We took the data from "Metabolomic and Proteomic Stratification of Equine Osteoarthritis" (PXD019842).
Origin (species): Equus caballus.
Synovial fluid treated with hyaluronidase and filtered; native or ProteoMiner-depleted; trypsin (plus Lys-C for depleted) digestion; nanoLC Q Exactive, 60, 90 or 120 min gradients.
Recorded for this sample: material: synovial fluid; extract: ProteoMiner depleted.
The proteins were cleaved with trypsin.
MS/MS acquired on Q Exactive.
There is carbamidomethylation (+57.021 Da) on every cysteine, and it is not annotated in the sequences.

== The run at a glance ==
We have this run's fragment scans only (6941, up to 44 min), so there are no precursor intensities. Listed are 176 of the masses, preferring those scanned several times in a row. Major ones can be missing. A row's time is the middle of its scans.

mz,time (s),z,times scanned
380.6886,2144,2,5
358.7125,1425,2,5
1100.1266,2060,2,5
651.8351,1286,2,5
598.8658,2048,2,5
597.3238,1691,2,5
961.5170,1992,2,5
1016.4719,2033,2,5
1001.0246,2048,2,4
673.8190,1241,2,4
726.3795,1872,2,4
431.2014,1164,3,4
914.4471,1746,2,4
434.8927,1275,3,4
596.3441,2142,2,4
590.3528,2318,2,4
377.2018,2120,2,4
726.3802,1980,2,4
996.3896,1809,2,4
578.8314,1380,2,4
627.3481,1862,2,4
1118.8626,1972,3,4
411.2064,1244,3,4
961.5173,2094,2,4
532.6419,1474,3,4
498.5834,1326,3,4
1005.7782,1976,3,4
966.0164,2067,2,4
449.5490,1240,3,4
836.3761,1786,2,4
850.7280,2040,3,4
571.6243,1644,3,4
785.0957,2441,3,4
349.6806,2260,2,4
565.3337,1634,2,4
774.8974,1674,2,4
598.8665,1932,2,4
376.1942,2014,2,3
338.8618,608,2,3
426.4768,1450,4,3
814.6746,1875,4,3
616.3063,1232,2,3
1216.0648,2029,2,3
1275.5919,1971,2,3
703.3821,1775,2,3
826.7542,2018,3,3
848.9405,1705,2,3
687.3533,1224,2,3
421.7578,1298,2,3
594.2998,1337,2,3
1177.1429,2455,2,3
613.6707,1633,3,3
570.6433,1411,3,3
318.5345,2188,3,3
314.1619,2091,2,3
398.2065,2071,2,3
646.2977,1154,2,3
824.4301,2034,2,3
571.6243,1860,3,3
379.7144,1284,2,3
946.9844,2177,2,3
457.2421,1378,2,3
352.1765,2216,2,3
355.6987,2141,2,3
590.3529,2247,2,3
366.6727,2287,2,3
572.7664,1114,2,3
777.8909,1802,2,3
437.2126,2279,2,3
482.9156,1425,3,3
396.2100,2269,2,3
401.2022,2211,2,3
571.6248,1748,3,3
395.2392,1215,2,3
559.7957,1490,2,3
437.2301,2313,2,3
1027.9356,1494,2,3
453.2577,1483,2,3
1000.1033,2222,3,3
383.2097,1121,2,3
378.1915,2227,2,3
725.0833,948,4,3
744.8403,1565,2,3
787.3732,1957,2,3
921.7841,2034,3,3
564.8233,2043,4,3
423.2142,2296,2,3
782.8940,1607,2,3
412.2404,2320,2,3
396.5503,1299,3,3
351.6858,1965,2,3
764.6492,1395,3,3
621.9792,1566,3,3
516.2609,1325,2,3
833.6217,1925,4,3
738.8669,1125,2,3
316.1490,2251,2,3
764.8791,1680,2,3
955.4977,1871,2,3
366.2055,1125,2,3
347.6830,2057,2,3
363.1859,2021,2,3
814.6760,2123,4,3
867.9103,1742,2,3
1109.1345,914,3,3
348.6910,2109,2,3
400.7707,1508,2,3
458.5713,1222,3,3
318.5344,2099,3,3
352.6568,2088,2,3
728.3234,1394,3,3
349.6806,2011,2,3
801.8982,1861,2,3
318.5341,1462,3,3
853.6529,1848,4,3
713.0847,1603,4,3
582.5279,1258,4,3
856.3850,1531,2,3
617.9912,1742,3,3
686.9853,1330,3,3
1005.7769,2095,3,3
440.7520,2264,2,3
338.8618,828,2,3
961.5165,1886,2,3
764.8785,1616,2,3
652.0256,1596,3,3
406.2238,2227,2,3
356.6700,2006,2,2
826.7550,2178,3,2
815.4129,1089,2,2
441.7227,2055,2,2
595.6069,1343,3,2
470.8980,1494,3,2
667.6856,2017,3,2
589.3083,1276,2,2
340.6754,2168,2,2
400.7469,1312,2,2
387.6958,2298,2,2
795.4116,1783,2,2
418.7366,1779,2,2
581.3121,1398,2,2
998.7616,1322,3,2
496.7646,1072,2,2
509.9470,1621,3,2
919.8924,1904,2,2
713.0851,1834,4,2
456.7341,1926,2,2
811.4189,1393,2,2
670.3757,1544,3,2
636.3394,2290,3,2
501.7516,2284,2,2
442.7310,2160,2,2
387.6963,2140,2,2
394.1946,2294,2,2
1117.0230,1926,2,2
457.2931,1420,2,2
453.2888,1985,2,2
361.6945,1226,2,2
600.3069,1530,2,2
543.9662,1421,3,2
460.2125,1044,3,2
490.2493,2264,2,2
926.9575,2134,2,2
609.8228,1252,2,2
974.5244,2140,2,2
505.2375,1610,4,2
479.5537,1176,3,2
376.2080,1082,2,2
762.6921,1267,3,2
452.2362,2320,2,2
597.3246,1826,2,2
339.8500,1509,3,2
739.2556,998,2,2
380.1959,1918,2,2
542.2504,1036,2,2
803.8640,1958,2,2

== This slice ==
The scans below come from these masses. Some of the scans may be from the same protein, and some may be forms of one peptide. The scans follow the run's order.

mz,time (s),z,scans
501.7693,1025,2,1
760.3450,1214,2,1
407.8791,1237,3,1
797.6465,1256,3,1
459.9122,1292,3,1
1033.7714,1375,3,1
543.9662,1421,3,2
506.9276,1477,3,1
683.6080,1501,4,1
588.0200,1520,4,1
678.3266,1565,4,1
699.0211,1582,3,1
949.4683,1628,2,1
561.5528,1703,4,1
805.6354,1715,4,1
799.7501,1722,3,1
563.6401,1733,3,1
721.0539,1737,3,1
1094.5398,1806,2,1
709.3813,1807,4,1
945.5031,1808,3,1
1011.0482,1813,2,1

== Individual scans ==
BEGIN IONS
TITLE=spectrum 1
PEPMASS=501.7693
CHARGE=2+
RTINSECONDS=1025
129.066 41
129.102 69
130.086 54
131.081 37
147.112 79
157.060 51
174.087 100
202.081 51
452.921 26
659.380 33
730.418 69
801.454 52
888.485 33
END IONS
Fragment assignments: 147.112 [y_1] | 659.380 [y_5] | 730.418 [y_6] | 801.454 [y_7] | 888.485 [y_8] | 202.081 [b_2] | 129.102 [y_1-H2O] | 130.086 [y_1-NH3] | 174.087 [a_2]
Hits:
#1 NSAANRELK (confidence 99%)

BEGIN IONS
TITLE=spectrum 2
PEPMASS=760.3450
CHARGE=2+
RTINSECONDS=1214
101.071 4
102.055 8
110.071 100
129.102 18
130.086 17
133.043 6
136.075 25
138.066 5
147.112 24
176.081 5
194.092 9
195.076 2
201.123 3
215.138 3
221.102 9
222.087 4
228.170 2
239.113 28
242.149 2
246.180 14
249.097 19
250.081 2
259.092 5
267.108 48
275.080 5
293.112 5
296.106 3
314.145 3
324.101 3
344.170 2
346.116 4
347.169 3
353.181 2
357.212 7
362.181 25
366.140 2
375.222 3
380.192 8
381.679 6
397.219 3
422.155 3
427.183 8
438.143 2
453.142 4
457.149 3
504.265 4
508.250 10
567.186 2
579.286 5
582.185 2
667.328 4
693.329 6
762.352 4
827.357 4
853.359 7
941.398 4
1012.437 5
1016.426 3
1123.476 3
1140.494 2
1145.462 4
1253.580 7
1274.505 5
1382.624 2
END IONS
Fragment assignments: 147.112 [y_1] | 246.180 [y_2] | 375.222 [y_3] | 504.265 [y_4] | 667.328 [y_5] | 827.357 [y_6] | 941.398 [y_7] | 1012.437 [y_8] | 1140.494 [y_9] | 1253.580 [y_10] | 1382.624 [y_11] | 267.108 [b_2] | 380.192 [b_3] | 508.250 [b_4] | 579.286 [b_5] | 693.329 [b_6] | 347.169 [b_6++] | 853.359 [b_7] | 427.183 [b_7++] | 1016.426 [b_8] | 1145.462 [b_9] | 1274.505 [b_10] | 129.102 [y_1-H2O] | 130.086 [y_1-NH3] | 228.170 [y_2-H2O] | 357.212 [y_3-H2O] | 1123.476 [y_9-NH3] | 249.097 [b_2-H2O] | 362.181 [b_3-H2O] | 239.113 [a_2] | 242.149 [internal LQ] | 259.092 [internal EE] | 275.080 [internal NC] | 293.112 [internal YE] | 296.106 [internal CY-CO] | 314.145 [internal QAN] | 324.101 [internal CY] | 346.116 [internal ANC] | 422.155 [internal YEE] | 438.143 [internal NCY] | 453.142 [internal CYE] | 567.186 [internal NCYE] | 582.185 [internal CYEE] | 101.071 [imm Q] | 102.055 [imm E] | 110.071 [imm H] | 133.043 [imm C(cam)] | 136.075 [imm Y]
Hits:
#1 HELQANCYEEVK (confidence 99%)

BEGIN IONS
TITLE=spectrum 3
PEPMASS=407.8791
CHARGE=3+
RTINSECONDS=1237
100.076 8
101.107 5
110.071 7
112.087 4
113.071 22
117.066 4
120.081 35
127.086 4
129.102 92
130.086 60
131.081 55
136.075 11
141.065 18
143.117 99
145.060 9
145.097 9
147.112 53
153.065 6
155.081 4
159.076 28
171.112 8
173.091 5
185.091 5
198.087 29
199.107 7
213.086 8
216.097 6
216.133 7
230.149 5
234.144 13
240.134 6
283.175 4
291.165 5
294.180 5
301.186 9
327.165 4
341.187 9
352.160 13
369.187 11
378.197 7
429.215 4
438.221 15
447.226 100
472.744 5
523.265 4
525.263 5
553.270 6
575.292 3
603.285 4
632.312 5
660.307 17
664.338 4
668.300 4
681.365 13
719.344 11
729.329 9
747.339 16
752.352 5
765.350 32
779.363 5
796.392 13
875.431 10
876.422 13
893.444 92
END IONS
Fragment assignments: 147.112 [y_1] | 234.144 [y_2] | 291.165 [y_3] | 378.197 [y_4] | 525.263 [y_5] | 681.365 [y_6] | 341.187 [y_6++] | 796.392 [y_7] | 893.444 [y_8] | 447.226 [y_8++] | 159.076 [b_2] | 216.097 [b_3] | 129.102 [y_1-H2O] | 130.086 [y_1-NH3] | 216.133 [y_2-H2O] | 664.338 [y_6-NH3] | 779.363 [y_7-NH3] | 875.431 [y_8-H2O] | 876.422 [y_8-NH3] | 438.221 [y_8-H2O++] | 141.065 [b_2-H2O] | 198.087 [b_3-H2O] | 131.081 [a_2] | 117.066 [internal SG-CO] | 143.117 [internal GI-CO] | 145.060 [internal SG] | 171.112 [internal GI] | 185.091 [internal PD-CO] | 213.086 [internal PD] | 369.187 [internal PDR] | 603.285 [internal PDRFS] | 660.307 [internal PDRFSG] | 101.107 [imm K] | 112.087 [imm R-NH3] | 120.081 [imm F]
Hits:
#1 ASGIPDRFSGSK (confidence 99%)

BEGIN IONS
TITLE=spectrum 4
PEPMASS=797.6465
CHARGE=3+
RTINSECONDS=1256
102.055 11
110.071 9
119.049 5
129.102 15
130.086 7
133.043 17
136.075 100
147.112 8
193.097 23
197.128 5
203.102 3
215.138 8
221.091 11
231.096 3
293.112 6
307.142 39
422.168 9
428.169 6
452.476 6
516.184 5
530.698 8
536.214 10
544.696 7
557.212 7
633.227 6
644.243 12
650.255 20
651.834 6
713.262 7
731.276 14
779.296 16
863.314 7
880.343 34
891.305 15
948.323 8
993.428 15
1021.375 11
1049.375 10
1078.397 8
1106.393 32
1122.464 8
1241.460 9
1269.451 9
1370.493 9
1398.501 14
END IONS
Fragment assignments: 147.112 [y_1] | 307.142 [y_2] | 422.168 [y_3] | 536.214 [y_4] | 650.255 [y_5] | 779.296 [y_6] | 880.343 [y_7] | 993.428 [y_8] | 1122.464 [y_9] | 428.169 [b_3] | 557.212 [b_4] | 644.243 [b_5] | 731.276 [b_6] | 891.305 [b_7] | 948.323 [b_8] | 1049.375 [b_9] | 1106.393 [b_10] | 1269.451 [b_11] | 1398.501 [b_12] | 129.102 [y_1-H2O] | 130.086 [y_1-NH3] | 633.227 [y_5-NH3] | 863.314 [y_7-NH3] | 713.262 [b_6-H2O] | 516.184 [b_9-H2O++] | 544.696 [b_10-H2O++] | 133.043 [a_1] | 1021.375 [a_9] | 1078.397 [a_10] | 1241.460 [a_11] | 193.097 [internal GY-CO] | 197.128 [internal LT-H2O] | 203.102 [internal TE-CO] | 215.138 [internal LT] | 221.091 [internal GY] | 231.096 [internal TE] | 293.112 [internal YE] | 102.055 [imm E] | 136.075 [imm Y]
Hits:
#1 CQ(-nh3)RESSCGTGYELTENNDCK (confidence 70%)

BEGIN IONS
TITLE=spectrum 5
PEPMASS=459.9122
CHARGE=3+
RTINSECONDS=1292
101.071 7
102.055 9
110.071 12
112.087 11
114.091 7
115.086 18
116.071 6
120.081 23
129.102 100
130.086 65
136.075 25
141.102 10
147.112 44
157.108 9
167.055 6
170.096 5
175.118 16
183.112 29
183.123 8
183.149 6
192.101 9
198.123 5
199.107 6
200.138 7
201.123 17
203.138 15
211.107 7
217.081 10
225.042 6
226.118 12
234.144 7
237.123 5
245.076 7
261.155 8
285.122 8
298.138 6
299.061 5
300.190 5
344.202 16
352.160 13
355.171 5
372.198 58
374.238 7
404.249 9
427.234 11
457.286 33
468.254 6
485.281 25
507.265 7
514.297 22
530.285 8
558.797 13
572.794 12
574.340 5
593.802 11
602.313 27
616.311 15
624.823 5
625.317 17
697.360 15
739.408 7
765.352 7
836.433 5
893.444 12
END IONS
Relative to scan 3, this peptide measures about 156.10 Da heavier. Recurring here: that scan's y_1, y_2 and y_8. Moved by the same mass: that scan's b_3 to 372.198 (b_4 here).
Fragment assignments: 147.112 [y_1] | 234.144 [y_2] | 893.444 [y_8] | 372.198 [b_4] | 485.281 [b_5] | 697.360 [b_7] | 427.234 [b_8++] | 572.794 [b_11++] | 616.311 [b_12++] | 129.102 [y_1-H2O] | 130.086 [y_1-NH3] | 602.313 [y_12-H2O++] | 355.171 [b_4-NH3] | 468.254 [b_5-NH3] | 836.433 [b_8-NH3] | 344.202 [a_4] | 457.286 [a_5] | 112.087 [imm R-NH3] | 120.081 [imm F]
Hits:
#1 RASGIPDRFSGSK (confidence 99%)

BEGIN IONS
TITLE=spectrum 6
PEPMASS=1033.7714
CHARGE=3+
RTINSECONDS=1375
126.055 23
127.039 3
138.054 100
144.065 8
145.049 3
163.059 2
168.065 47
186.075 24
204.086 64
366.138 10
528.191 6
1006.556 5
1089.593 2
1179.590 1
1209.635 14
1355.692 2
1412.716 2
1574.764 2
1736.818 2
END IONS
Fragment assignments: no ion series assigned
Hits: no reliable match

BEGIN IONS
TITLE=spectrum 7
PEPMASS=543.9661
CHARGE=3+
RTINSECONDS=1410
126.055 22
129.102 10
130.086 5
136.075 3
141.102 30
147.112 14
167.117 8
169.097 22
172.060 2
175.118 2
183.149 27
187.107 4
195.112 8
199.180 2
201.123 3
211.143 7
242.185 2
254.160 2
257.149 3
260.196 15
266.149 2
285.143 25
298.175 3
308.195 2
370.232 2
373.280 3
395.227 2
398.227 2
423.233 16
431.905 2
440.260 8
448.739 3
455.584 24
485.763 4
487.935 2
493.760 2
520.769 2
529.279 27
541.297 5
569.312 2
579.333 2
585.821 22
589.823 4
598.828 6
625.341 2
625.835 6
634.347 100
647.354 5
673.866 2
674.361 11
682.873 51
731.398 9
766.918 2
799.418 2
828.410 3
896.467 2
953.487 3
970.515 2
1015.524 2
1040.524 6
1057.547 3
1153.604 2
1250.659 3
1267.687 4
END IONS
Fragment assignments: 147.112 [y_1] | 541.297 [y_8++] | 589.823 [y_9++] | 682.873 [y_11++] | 455.584 [y_11+++] | 731.398 [y_12++] | 487.935 [y_12+++] | 169.097 [b_2] | 266.149 [b_3] | 129.102 [y_1-H2O] | 130.086 [y_1-NH3] | 673.866 [y_11-H2O++] | 674.361 [y_11-NH3++] | 141.102 [a_2] | 440.260 [internal SVPR]
Hits:
#1 APPSVPRRPQ(-nh3)IDWK (confidence 35%)

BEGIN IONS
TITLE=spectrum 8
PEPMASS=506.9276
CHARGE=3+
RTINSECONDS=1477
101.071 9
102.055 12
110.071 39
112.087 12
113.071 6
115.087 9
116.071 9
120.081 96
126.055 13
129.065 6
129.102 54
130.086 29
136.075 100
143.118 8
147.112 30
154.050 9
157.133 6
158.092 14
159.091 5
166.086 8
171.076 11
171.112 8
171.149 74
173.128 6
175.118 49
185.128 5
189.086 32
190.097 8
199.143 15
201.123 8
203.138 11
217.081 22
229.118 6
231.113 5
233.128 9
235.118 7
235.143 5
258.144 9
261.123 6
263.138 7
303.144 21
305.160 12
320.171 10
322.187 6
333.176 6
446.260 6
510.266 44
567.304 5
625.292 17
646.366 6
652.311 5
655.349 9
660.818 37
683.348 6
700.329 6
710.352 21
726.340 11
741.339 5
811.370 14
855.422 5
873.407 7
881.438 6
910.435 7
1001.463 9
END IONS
Fragment assignments: 175.118 [y_1] | 322.187 [y_2] | 510.266 [y_4] | 625.292 [y_5] | 726.340 [y_6] | 873.407 [y_7] | 1001.463 [y_8] | 660.818 [y_10++] | 710.352 [y_11++] | 199.143 [b_2] | 646.366 [b_5] | 158.092 [y_1-NH3] | 305.160 [y_2-NH3] | 652.311 [y_10-NH3++] | 171.149 [a_2] | 171.076 [internal ST-H2O] | 189.086 [internal ST] | 217.081 [internal TD] | 235.143 [internal VY-CO] | 263.138 [internal VY] | 320.171 [internal YR] | 101.071 [imm Q] | 112.087 [imm R-NH3] | 120.081 [imm F] | 136.075 [imm Y]
Hits:
#1 VVYRQFTDSTFR (confidence 99%)

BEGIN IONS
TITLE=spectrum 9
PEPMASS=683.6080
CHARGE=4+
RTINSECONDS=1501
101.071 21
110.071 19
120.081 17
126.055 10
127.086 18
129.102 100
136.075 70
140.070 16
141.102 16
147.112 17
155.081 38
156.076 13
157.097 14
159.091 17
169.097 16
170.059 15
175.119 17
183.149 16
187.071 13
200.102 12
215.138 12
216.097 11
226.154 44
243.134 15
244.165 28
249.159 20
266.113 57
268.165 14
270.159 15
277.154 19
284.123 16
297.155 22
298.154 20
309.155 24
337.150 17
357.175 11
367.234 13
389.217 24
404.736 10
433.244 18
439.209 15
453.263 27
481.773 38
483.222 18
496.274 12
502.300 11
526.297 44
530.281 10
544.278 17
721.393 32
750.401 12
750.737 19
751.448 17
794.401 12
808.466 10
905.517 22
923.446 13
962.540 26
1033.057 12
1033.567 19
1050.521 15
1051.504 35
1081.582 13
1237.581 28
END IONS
Fragment assignments: 147.112 [y_1] | 244.165 [y_2] | 526.297 [y_6] | 751.448 [y_8] | 808.466 [y_9] | 404.736 [y_9++] | 270.159 [y_9+++] | 905.517 [y_10] | 453.263 [y_10++] | 962.540 [y_11] | 481.773 [y_11++] | 1033.057 [y_22++] | 1081.582 [y_23++] | 721.393 [y_23+++] | 750.401 [y_24+++] | 187.071 [b_2] | 284.123 [b_3] | 483.222 [b_5] | 129.102 [y_1-H2O] | 226.154 [y_2-H2O] | 266.113 [b_3-H2O] | 337.150 [b_4-H2O] | 268.165 [internal LGP] | 297.155 [internal PAQ] | 309.155 [internal GPGP] | 101.071 [imm Q] | 750.737 [y_24+++ isotope] | 1033.567 [y_22++ isotope]
Hits:
#1 EGPAQSPGEDARPGPPLLGPGPKPGAGPK (confidence 90%)
Likely also present: KWQEEVEVYR, 2+, precursor 683.34. Ions: 175.119 [y_1] | 794.401 [y_6] | 923.446 [y_7] | 1051.504 [y_8] | 1237.581 [y_9]

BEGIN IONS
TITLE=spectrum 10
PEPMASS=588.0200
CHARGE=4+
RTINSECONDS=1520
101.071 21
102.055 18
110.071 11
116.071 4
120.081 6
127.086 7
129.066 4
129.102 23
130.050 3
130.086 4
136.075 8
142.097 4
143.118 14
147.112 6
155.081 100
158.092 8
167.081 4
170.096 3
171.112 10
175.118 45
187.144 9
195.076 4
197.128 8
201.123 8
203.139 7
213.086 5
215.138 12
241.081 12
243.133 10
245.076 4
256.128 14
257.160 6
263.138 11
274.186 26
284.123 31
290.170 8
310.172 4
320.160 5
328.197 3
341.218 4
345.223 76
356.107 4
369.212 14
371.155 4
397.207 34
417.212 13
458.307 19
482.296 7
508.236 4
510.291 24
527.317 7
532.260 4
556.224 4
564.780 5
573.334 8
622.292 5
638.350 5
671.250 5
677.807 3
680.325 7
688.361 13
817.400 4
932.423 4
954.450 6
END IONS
Fragment assignments: no ion series assigned
Hits: unidentified

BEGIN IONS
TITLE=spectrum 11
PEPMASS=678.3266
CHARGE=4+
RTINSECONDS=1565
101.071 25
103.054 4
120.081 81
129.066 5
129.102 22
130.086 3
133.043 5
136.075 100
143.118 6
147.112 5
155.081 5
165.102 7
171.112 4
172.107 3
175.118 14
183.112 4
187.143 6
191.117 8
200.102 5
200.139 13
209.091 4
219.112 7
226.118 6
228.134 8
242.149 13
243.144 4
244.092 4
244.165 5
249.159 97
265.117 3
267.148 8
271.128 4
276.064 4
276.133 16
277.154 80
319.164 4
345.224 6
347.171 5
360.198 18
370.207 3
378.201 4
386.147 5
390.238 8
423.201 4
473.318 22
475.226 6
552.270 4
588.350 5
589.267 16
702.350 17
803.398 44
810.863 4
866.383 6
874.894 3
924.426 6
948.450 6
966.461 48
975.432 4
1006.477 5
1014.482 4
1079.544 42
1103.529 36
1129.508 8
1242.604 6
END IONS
Fragment assignments: 147.112 [y_1] | 473.318 [y_4] | 588.350 [y_5] | 1006.477 [y_9] | 1103.529 [y_10] | 552.270 [y_10++] | 810.863 [y_14++] | 874.894 [y_15++] | 924.426 [y_16++] | 129.066 [b_2] | 242.149 [b_3] | 370.207 [b_4] | 129.102 [y_1-H2O] | 130.086 [y_1-NH3] | 172.107 [y_3-NH3++] | 866.383 [y_15-NH3++] | 101.071 [a_2] | 347.171 [internal QAF] | 423.201 [internal FFQ] | 120.081 [imm F] | 133.043 [imm C(cam)]
Hits:
#1 AGLQAFFQVQDCNKPSSEDDIRGK (confidence 90%)
Likely also present: IYLYTLNDNAR, 2+, precursor 678.35. Ions: 175.118 [y_1] | 277.154 [b_2] | 360.198 [y_3] | 390.238 [b_3] | 475.226 [y_4] | 589.267 [y_5] | 702.350 [y_6] | 803.398 [y_7] | 966.461 [y_8] | 1079.544 [y_9] | 1242.604 [y_10]

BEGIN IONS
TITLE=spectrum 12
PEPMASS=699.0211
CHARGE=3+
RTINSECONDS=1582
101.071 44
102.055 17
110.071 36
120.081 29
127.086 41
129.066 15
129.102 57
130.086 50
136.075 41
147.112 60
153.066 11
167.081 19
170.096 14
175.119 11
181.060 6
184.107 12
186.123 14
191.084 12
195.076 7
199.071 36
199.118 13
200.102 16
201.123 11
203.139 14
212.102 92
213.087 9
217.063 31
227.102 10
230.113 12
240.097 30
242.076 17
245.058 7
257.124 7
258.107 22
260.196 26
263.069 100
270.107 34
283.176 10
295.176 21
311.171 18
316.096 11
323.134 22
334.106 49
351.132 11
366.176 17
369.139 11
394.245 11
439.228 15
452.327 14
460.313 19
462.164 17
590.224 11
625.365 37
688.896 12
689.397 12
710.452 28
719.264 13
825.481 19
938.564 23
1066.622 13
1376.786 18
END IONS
Fragment assignments: 147.112 [y_1] | 260.196 [y_2] | 460.313 [y_4] | 710.452 [y_6] | 825.481 [y_7] | 938.564 [y_8] | 1066.622 [y_9] | 1376.786 [y_12] | 688.896 [y_12++] | 263.069 [b_2] | 334.106 [b_3] | 462.164 [b_4] | 590.224 [b_5] | 719.264 [b_6] | 129.102 [y_1-H2O] | 130.086 [y_1-NH3] | 199.071 [b_2-CH4SO] | 245.058 [b_2-H2O] | 270.107 [b_3-CH4SO] | 316.096 [b_3-H2O] | 311.171 [internal PNV] | 366.176 [internal LDH] | 439.228 [internal PNVQ] | 101.071 [imm Q] | 102.055 [imm E] | 110.071 [imm H] | 689.397 [y_12++ isotope]
Hits:
#1 M(ox)DAQQEPNVQLDHLSLLK (confidence 99%)

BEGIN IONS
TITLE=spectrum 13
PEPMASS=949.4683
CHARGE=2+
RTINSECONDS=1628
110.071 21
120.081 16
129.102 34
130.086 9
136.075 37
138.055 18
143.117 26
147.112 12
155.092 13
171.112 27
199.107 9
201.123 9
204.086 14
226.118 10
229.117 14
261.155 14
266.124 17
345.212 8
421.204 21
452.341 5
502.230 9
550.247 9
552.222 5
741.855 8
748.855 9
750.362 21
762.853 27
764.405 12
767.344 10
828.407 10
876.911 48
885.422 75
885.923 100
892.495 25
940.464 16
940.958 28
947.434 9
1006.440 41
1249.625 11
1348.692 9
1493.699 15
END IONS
Fragment assignments: 147.112 [y_1] | 261.155 [y_2] | 892.495 [y_7] | 1249.625 [y_10] | 1348.692 [y_11] | 171.112 [b_2] | 421.204 [b_4] | 550.247 [b_5] | 1006.440 [b_9] | 762.853 [b_13++] | 129.102 [y_1-H2O] | 130.086 [y_1-NH3] | 143.117 [a_2] | 940.464 [prec-H2O++] | 940.958 [prec-NH3++] | 120.081 [imm F]
Hits:
#1 GLIDEVNQDFTNRINK, carrying a sodium ion in place of a proton (+21.982 Da) at an undetermined site (confidence 90%)

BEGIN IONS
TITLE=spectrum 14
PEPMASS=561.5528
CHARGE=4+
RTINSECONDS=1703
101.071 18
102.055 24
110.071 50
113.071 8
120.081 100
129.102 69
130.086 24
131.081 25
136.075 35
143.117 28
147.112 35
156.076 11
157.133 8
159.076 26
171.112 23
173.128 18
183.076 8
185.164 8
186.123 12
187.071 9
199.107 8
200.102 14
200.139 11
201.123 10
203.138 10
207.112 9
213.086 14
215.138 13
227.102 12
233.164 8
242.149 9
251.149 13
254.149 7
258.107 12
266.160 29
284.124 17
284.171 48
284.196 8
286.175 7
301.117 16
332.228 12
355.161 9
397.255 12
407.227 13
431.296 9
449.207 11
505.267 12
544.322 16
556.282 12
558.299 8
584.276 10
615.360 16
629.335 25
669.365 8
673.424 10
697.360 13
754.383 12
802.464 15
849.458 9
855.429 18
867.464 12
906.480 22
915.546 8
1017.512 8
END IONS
Fragment assignments: 147.112 [y_1] | 284.171 [y_2] | 397.255 [y_3] | 544.322 [y_4] | 615.360 [y_5] | 849.458 [y_7] | 906.480 [y_8] | 159.076 [b_2] | 629.335 [b_6] | 855.429 [b_8] | 669.365 [b_13++] | 129.102 [y_1-H2O] | 130.086 [y_1-NH3] | 266.160 [y_2-H2O] | 1017.512 [y_9-NH3] | 254.149 [b_3-H2O] | 131.081 [a_2] | 143.117 [internal LG-CO] | 171.112 [internal LG] | 173.128 [internal SL-CO] | 199.107 [internal PE-CO] | 200.102 [internal AQ] | 201.123 [internal SL] | 227.102 [internal PE] | 242.149 [internal GLA] | 251.149 [internal IH] | 284.196 [internal LGL] | 101.071 [imm Q] | 102.055 [imm E] | 110.071 [imm H] | 120.081 [imm F]
Hits:
#1 ASLSRNPELGLAQGSFAFIHK (confidence 99%)

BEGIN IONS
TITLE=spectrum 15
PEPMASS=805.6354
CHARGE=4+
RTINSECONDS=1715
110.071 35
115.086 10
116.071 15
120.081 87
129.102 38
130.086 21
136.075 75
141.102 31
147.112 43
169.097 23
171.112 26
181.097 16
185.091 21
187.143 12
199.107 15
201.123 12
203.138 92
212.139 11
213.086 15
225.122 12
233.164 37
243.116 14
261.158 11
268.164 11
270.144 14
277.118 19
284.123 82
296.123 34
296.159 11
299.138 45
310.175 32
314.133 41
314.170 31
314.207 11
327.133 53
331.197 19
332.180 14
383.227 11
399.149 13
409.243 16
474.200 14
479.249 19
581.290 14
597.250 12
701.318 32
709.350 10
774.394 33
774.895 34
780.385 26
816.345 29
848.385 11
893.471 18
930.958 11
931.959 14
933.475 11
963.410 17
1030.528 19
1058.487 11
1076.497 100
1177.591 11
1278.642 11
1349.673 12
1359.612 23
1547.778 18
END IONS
Fragment assignments: 147.112 [y_1] | 310.175 [y_2] | 409.243 [y_3] | 581.290 [y_5] | 709.350 [y_6] | 780.385 [y_7] | 893.471 [y_8] | 1030.528 [y_9] | 1177.591 [y_10] | 1278.642 [y_11] | 1349.673 [y_12] | 1547.778 [y_14] | 774.394 [y_14++] | 930.958 [y_17++] | 261.158 [b_2] | 848.385 [b_7] | 1076.497 [b_9] | 1359.612 [b_12] | 129.102 [y_1-H2O] | 130.086 [y_1-NH3] | 1058.487 [b_9-H2O] | 233.164 [a_2] | 141.102 [internal PA-CO] | 169.097 [internal PA] | 171.112 [internal PT-CO] | 181.097 [internal PT-H2O] | 185.091 [internal DP-CO] | 199.107 [internal PT] | 201.123 [internal SL] | 213.086 [internal DP] | 270.144 [internal PTA] | 284.123 [internal DPA] | 296.123 [internal DPT-H2O] | 314.133 [internal DPT] | 399.149 [internal DPAD] | 597.250 [internal PADPTD] | 110.071 [imm H] | 120.081 [imm F] | 136.075 [imm Y] | 774.895 [y_14++ isotope]
Hits:
#1 LFDNRDSLDPADPTDPTATFHLAQGDVYK (confidence 99%)

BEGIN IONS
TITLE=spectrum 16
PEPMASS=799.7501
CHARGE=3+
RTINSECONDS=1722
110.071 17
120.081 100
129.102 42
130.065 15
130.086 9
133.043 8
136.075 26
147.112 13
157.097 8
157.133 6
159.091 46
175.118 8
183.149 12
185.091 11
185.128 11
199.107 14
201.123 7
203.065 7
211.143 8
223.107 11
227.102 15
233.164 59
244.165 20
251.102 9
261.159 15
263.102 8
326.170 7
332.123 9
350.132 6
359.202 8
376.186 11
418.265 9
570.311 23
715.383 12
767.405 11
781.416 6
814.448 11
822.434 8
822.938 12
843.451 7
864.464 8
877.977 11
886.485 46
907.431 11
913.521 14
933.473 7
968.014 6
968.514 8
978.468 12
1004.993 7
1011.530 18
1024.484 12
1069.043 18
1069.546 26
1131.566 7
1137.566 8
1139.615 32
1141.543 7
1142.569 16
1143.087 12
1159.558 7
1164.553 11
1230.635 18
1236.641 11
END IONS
Fragment assignments: 147.112 [y_1] | 244.165 [y_2] | 715.383 [y_6] | 814.448 [y_7] | 913.521 [y_8] | 781.416 [y_14++] | 886.485 [y_16++] | 968.014 [y_17++] | 1011.530 [y_18++] | 1069.043 [y_19++] | 1142.569 [y_20++] | 261.159 [b_2] | 376.186 [b_3] | 1137.566 [b_10] | 1236.641 [b_11] | 129.102 [y_1-H2O] | 130.086 [y_1-NH3] | 877.977 [y_16-NH3++] | 233.164 [a_2] | 183.149 [internal PI-CO] | 201.123 [internal TV] | 203.065 [internal DS] | 211.143 [internal PI] | 223.107 [internal SY-CO] | 251.102 [internal SY] | 263.102 [internal FD] | 332.123 [internal FDS-H2O] | 350.132 [internal FDS] | 120.081 [imm F] | 136.075 [imm Y] | 968.514 [y_17++ isotope] | 1069.546 [y_19++ isotope]
Hits:
#1 LFDSYPITVTVPEVVSRNNPK with a sodium ion in place of a proton (+21.982 Da) (unlocalised) (confidence 90%)

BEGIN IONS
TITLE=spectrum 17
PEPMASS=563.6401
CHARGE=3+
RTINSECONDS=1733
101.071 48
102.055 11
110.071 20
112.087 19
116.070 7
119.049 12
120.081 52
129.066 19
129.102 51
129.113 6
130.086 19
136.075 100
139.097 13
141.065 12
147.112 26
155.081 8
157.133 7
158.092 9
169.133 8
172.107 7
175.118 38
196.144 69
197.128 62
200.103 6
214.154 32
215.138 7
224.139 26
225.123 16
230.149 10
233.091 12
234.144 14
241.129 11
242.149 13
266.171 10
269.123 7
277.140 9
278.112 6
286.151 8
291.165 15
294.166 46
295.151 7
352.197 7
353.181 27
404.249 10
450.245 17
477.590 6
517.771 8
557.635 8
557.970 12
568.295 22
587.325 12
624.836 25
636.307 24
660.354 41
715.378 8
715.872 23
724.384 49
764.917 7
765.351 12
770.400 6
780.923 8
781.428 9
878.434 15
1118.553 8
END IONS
Fragment assignments: 175.118 [y_1] | 450.245 [y_3] | 636.307 [y_5] | 765.351 [y_6] | 878.434 [y_7] | 517.771 [y_8++] | 568.295 [y_9++] | 624.836 [y_10++] | 660.354 [y_11++] | 724.384 [y_12++] | 780.923 [y_13++] | 242.149 [b_2] | 158.092 [y_1-NH3] | 286.151 [y_2-NH3] | 1118.553 [y_9-NH3] | 715.378 [y_12-H2O++] | 715.872 [y_12-NH3++] | 224.139 [b_2-H2O] | 225.123 [b_2-NH3] | 352.197 [b_3-H2O] | 353.181 [b_3-NH3] | 101.071 [a_1] | 214.154 [a_2] | 557.635 [prec-H2O+++] | 172.107 [internal QA-CO] | 197.128 [internal LT-H2O] | 200.103 [internal QA] | 215.138 [internal LT] | 102.055 [imm E] | 112.087 [imm R-NH3] | 120.081 [imm F] | 129.113 [imm R] | 557.970 [prec-H2O+++ isotope] | 781.428 [y_13++ isotope]
Hits:
#1 QLQALTRLEGEFQR (confidence 99%)

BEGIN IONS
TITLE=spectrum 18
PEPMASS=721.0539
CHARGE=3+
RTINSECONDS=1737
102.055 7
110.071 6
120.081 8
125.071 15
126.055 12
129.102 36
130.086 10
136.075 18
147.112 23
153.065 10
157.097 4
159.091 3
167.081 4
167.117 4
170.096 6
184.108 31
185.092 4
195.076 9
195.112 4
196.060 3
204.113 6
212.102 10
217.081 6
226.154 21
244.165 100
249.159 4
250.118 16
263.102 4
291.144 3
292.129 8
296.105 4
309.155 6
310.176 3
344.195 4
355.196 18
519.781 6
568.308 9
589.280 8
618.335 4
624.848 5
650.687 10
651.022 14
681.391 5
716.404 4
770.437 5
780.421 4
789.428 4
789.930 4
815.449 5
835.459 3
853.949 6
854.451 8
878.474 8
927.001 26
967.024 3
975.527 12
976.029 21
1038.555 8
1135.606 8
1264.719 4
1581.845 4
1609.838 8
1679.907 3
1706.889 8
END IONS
Fragment assignments: 147.112 [y_1] | 244.165 [y_2] | 589.280 [y_5] | 815.449 [y_7] | 770.437 [y_13++] | 878.474 [y_15++] | 927.001 [y_16++] | 618.335 [y_16+++] | 975.527 [y_17++] | 650.687 [y_17+++] | 212.102 [b_2] | 309.155 [b_3] | 129.102 [y_1-H2O] | 130.086 [y_1-NH3] | 226.154 [y_2-H2O] | 355.196 [y_3-H2O] | 195.076 [b_2-NH3] | 291.144 [b_3-H2O] | 292.129 [b_3-NH3] | 184.108 [a_2] | 157.097 [internal PS-CO] | 167.081 [internal PS-H2O] | 167.117 [internal PP-CO] | 185.092 [internal PS] | 195.112 [internal PP] | 217.081 [internal SE] | 102.055 [imm E] | 651.022 [y_17+++ isotope] | 976.029 [y_17++ isotope]
Hits:
#1 NPPPSEVLRIQDILSEEPK (confidence 90%)

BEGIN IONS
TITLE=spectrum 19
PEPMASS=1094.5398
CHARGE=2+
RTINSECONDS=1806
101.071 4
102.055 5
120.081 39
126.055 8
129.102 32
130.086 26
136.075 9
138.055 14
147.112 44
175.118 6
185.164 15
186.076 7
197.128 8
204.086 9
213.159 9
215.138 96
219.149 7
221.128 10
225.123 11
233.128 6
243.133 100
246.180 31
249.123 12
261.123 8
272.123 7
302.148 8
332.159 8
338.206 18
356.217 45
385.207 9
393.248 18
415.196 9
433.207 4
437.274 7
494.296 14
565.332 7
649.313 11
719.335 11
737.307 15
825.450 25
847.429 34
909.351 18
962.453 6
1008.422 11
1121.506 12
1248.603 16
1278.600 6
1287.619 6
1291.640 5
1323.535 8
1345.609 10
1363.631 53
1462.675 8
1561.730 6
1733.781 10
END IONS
Fragment assignments: 147.112 [y_1] | 246.180 [y_2] | 393.248 [y_3] | 494.296 [y_4] | 565.332 [y_5] | 825.450 [y_7] | 962.453 [y_8] | 1462.675 [y_13] | 1733.781 [y_16] | 243.133 [b_2] | 356.217 [b_3] | 1363.631 [b_13] | 129.102 [y_1-H2O] | 130.086 [y_1-NH3] | 225.123 [b_2-H2O] | 338.206 [b_3-H2O] | 437.274 [b_4-H2O] | 1345.609 [b_13-H2O] | 102.055 [a_1] | 215.138 [a_2] | 185.164 [internal LV-CO] | 213.159 [internal LV] | 221.128 [internal TF-CO] | 233.128 [internal PY-CO] | 249.123 [internal TF] | 261.123 [internal PY] | 272.123 [internal VGD] | 332.159 [internal PYA] | 385.207 [internal LVGD] | 433.207 [internal PYAT] | 101.071 [imm Q] | 120.081 [imm F] | 136.075 [imm Y]
Hits:
#1 EILVGDVGQTVDDPYATFVK + a sodium ion in place of a proton (+21.982 Da) (site open) (confidence 90%)

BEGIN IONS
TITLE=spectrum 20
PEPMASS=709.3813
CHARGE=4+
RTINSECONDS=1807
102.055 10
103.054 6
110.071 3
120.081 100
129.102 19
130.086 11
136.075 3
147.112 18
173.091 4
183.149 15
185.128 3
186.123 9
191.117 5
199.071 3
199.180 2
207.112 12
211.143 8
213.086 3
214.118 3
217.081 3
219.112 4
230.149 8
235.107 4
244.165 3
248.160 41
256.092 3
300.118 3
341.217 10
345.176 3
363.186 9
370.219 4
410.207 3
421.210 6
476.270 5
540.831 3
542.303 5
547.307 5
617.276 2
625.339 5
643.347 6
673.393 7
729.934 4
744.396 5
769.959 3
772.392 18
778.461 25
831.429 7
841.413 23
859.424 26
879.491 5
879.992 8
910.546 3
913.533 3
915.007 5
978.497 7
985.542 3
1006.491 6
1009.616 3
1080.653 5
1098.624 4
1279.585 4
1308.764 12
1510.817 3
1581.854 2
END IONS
Fragment assignments: 147.112 [y_1] | 248.160 [y_2] | 363.186 [y_3] | 476.270 [y_4] | 547.307 [y_5] | 913.533 [y_9] | 673.393 [y_12++] | 729.934 [y_13++] | 778.461 [y_14++] | 879.491 [y_16++] | 915.007 [y_17++] | 214.118 [b_2] | 370.219 [b_3] | 542.303 [b_5] | 643.347 [b_6] | 772.392 [b_7] | 859.424 [b_8] | 1006.491 [b_9] | 1279.585 [b_12] | 129.102 [y_1-H2O] | 130.086 [y_1-NH3] | 230.149 [y_2-H2O] | 345.176 [y_3-H2O] | 173.091 [y_3-H2O++] | 625.339 [b_6-H2O] | 841.413 [b_8-H2O] | 421.210 [b_8-H2O++] | 186.123 [a_2] | 744.396 [a_7] | 831.429 [a_8] | 978.497 [a_9] | 183.149 [internal PI-CO] | 185.128 [internal AL] | 191.117 [internal FA-CO] | 199.071 [internal ES-H2O] | 207.112 [internal SF-CO] | 211.143 [internal PI] | 213.086 [internal DP] | 217.081 [internal ES] | 219.112 [internal FA] | 235.107 [internal SF] | 300.118 [internal SDP] | 341.217 [internal VAVA] | 102.055 [imm E] | 120.081 [imm F] | 136.075 [imm Y] | 879.992 [y_16++ isotope]
Hits:
#1 NVRTATESFASDPILYRPVAVALDTK (confidence 99%)

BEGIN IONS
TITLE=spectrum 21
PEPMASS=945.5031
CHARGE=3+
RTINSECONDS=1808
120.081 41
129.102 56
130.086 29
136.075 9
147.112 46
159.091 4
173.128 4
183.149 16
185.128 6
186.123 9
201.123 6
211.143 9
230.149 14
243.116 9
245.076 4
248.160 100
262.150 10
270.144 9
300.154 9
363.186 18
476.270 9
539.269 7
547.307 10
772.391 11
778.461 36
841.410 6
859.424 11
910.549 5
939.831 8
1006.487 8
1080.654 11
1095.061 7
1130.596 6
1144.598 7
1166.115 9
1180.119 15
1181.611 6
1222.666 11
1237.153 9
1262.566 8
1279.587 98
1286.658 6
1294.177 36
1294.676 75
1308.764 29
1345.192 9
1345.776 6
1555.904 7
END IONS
Same neutral mass as scan 20, at another charge and at about the same time. Shared peaks include that scan's b_9, b_12, y_1, y_2, y_3, y_4, y_5 and y_14++.
Fragment assignments: 147.112 [y_1] | 248.160 [y_2] | 363.186 [y_3] | 476.270 [y_4] | 547.307 [y_5] | 1345.776 [y_12] | 1555.904 [y_14] | 778.461 [y_14++] | 772.391 [b_7] | 859.424 [b_8] | 1006.487 [b_9] | 539.269 [b_10++] | 1279.587 [b_12] | 1095.061 [b_20++] | 1144.598 [b_21++] | 1180.119 [b_22++] | 1294.177 [b_24++] | 129.102 [y_1-H2O] | 130.086 [y_1-NH3] | 230.149 [y_2-H2O] | 841.410 [b_8-H2O] | 1262.566 [b_12-NH3] | 186.123 [a_2] | 939.831 [prec-NH3+++] | 183.149 [internal PI-CO] | 185.128 [internal AL] | 211.143 [internal PI] | 300.154 [internal ALD] | 120.081 [imm F] | 136.075 [imm Y] | 1294.676 [b_24++ isotope]
Hits:
#1 NVRTATESFASDPILYRPVAVALDTK (confidence 90%)

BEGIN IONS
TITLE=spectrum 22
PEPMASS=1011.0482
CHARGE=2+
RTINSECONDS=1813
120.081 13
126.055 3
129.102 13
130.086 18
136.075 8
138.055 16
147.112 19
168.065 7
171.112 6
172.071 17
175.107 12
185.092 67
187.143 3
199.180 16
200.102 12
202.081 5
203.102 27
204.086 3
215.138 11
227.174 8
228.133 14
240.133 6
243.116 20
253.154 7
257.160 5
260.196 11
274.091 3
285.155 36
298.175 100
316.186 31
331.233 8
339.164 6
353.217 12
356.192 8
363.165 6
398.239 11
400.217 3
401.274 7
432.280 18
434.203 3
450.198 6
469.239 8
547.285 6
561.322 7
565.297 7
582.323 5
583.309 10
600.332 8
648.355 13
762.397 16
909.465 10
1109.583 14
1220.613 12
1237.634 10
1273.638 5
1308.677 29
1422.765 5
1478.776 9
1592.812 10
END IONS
Fragment assignments: 147.112 [y_1] | 260.196 [y_2] | 331.233 [y_3] | 432.280 [y_4] | 561.322 [y_5] | 648.355 [y_6] | 762.397 [y_7] | 909.465 [y_8] | 1109.583 [y_10] | 1237.634 [y_11] | 1308.677 [y_12] | 1478.776 [y_14] | 1592.812 [y_15] | 203.102 [b_2] | 316.186 [b_3] | 600.332 [b_6] | 129.102 [y_1-H2O] | 130.086 [y_1-NH3] | 1220.613 [y_11-NH3] | 185.092 [b_2-H2O] | 298.175 [b_3-H2O] | 582.323 [b_6-H2O] | 583.309 [b_6-NH3] | 175.107 [a_2] | 171.112 [internal GI] | 172.071 [internal NG] | 187.143 [internal TL-CO] | 199.180 [internal LI-CO] | 200.102 [internal AQ] | 202.081 [internal NS] | 215.138 [internal TL] | 227.174 [internal LI] | 228.133 [internal IN] | 285.155 [internal ING] | 356.192 [internal NGIA] | 363.165 [internal TFN] | 398.239 [internal LING] | 400.217 [internal AQVT] | 450.198 [internal TFNS] | 120.081 [imm F]
Hits:
#1 TTLINGIAQVTFNSETAIK (confidence 99%)

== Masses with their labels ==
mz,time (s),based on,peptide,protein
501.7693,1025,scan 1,NSAANRELK,Uncharacterized protein (A0A9L0TEW1)
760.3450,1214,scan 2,HELQANCYEEVK,CFL1
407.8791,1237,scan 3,ASGIPDRFSGSK,a variant or close relative of IGL
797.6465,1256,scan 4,CQ(-nh3)RESSCGTGYELTENNDCK (uncertain),"FBLN1, if the peptide is right"
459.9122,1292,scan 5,RASGIPDRFSGSK,a variant or close relative of IGL
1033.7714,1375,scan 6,unassigned,-
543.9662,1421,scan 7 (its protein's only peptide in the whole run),APPSVPRRPQ(-nh3)IDWK (only a guess),"DNM3, if the peptide is right (rests on one peptide)"
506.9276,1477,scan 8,VVYRQFTDSTFR,Ceruloplasmin (F6PQ46)
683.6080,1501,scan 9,EGPAQSPGEDARPGPPLLGPGPKPGAGPK,PCOLCE
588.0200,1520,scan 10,unassigned,-
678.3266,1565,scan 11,AGLQAFFQVQDCNKPSSEDDIRGK,Ceruloplasmin (F6PQ46)
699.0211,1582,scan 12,M(ox)DAQQEPNVQLDHLSLLK,NUCB1
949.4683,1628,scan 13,GLIDEVNQDFTNRINK + a sodium ion in place of a proton (+21.982 Da) (site open),FGA
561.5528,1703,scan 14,ASLSRNPELGLAQGSFAFIHK,SERPINA10
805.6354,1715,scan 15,LFDNRDSLDPADPTDPTATFHLAQGDVYK,FASN
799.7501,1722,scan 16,LFDSYPITVTVPEVVSRNNPK + a sodium ion in place of a proton (+21.982 Da) (site open),CLU
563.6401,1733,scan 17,QLQALTRLEGEFQR,ECM1
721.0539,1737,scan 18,NPPPSEVLRIQDILSEEPK,PON1
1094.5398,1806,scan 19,"EILVGDVGQTVDDPYATFVK and a sodium ion in place of a proton (+21.982 Da), position not fixed by the fragments",CFL1
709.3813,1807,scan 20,NVRTATESFASDPILYRPVAVALDTK,PKM
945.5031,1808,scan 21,NVRTATESFASDPILYRPVAVALDTK,PKM
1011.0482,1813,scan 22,TTLINGIAQVTFNSETAIK,Complement C5 (A0A9L0RMF3)

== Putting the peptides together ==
- Scans 2 and 19: 2 peptides of Cofilin 1 (CFL1, F7DXG8). These scans cover residues 84-103 and 163-174 of its 196 residues.
- Scans 3 and 5: 2 peptides of Immmunoglobulin lambda light chain variable region (IGL, A0A0A1E981) or of its close relatives.
- Scans 8 and 11: 2 peptides of Ceruloplasmin (CP, F6PQ46). These scans cover residues 345-368 and 782-793 of its 1066 residues.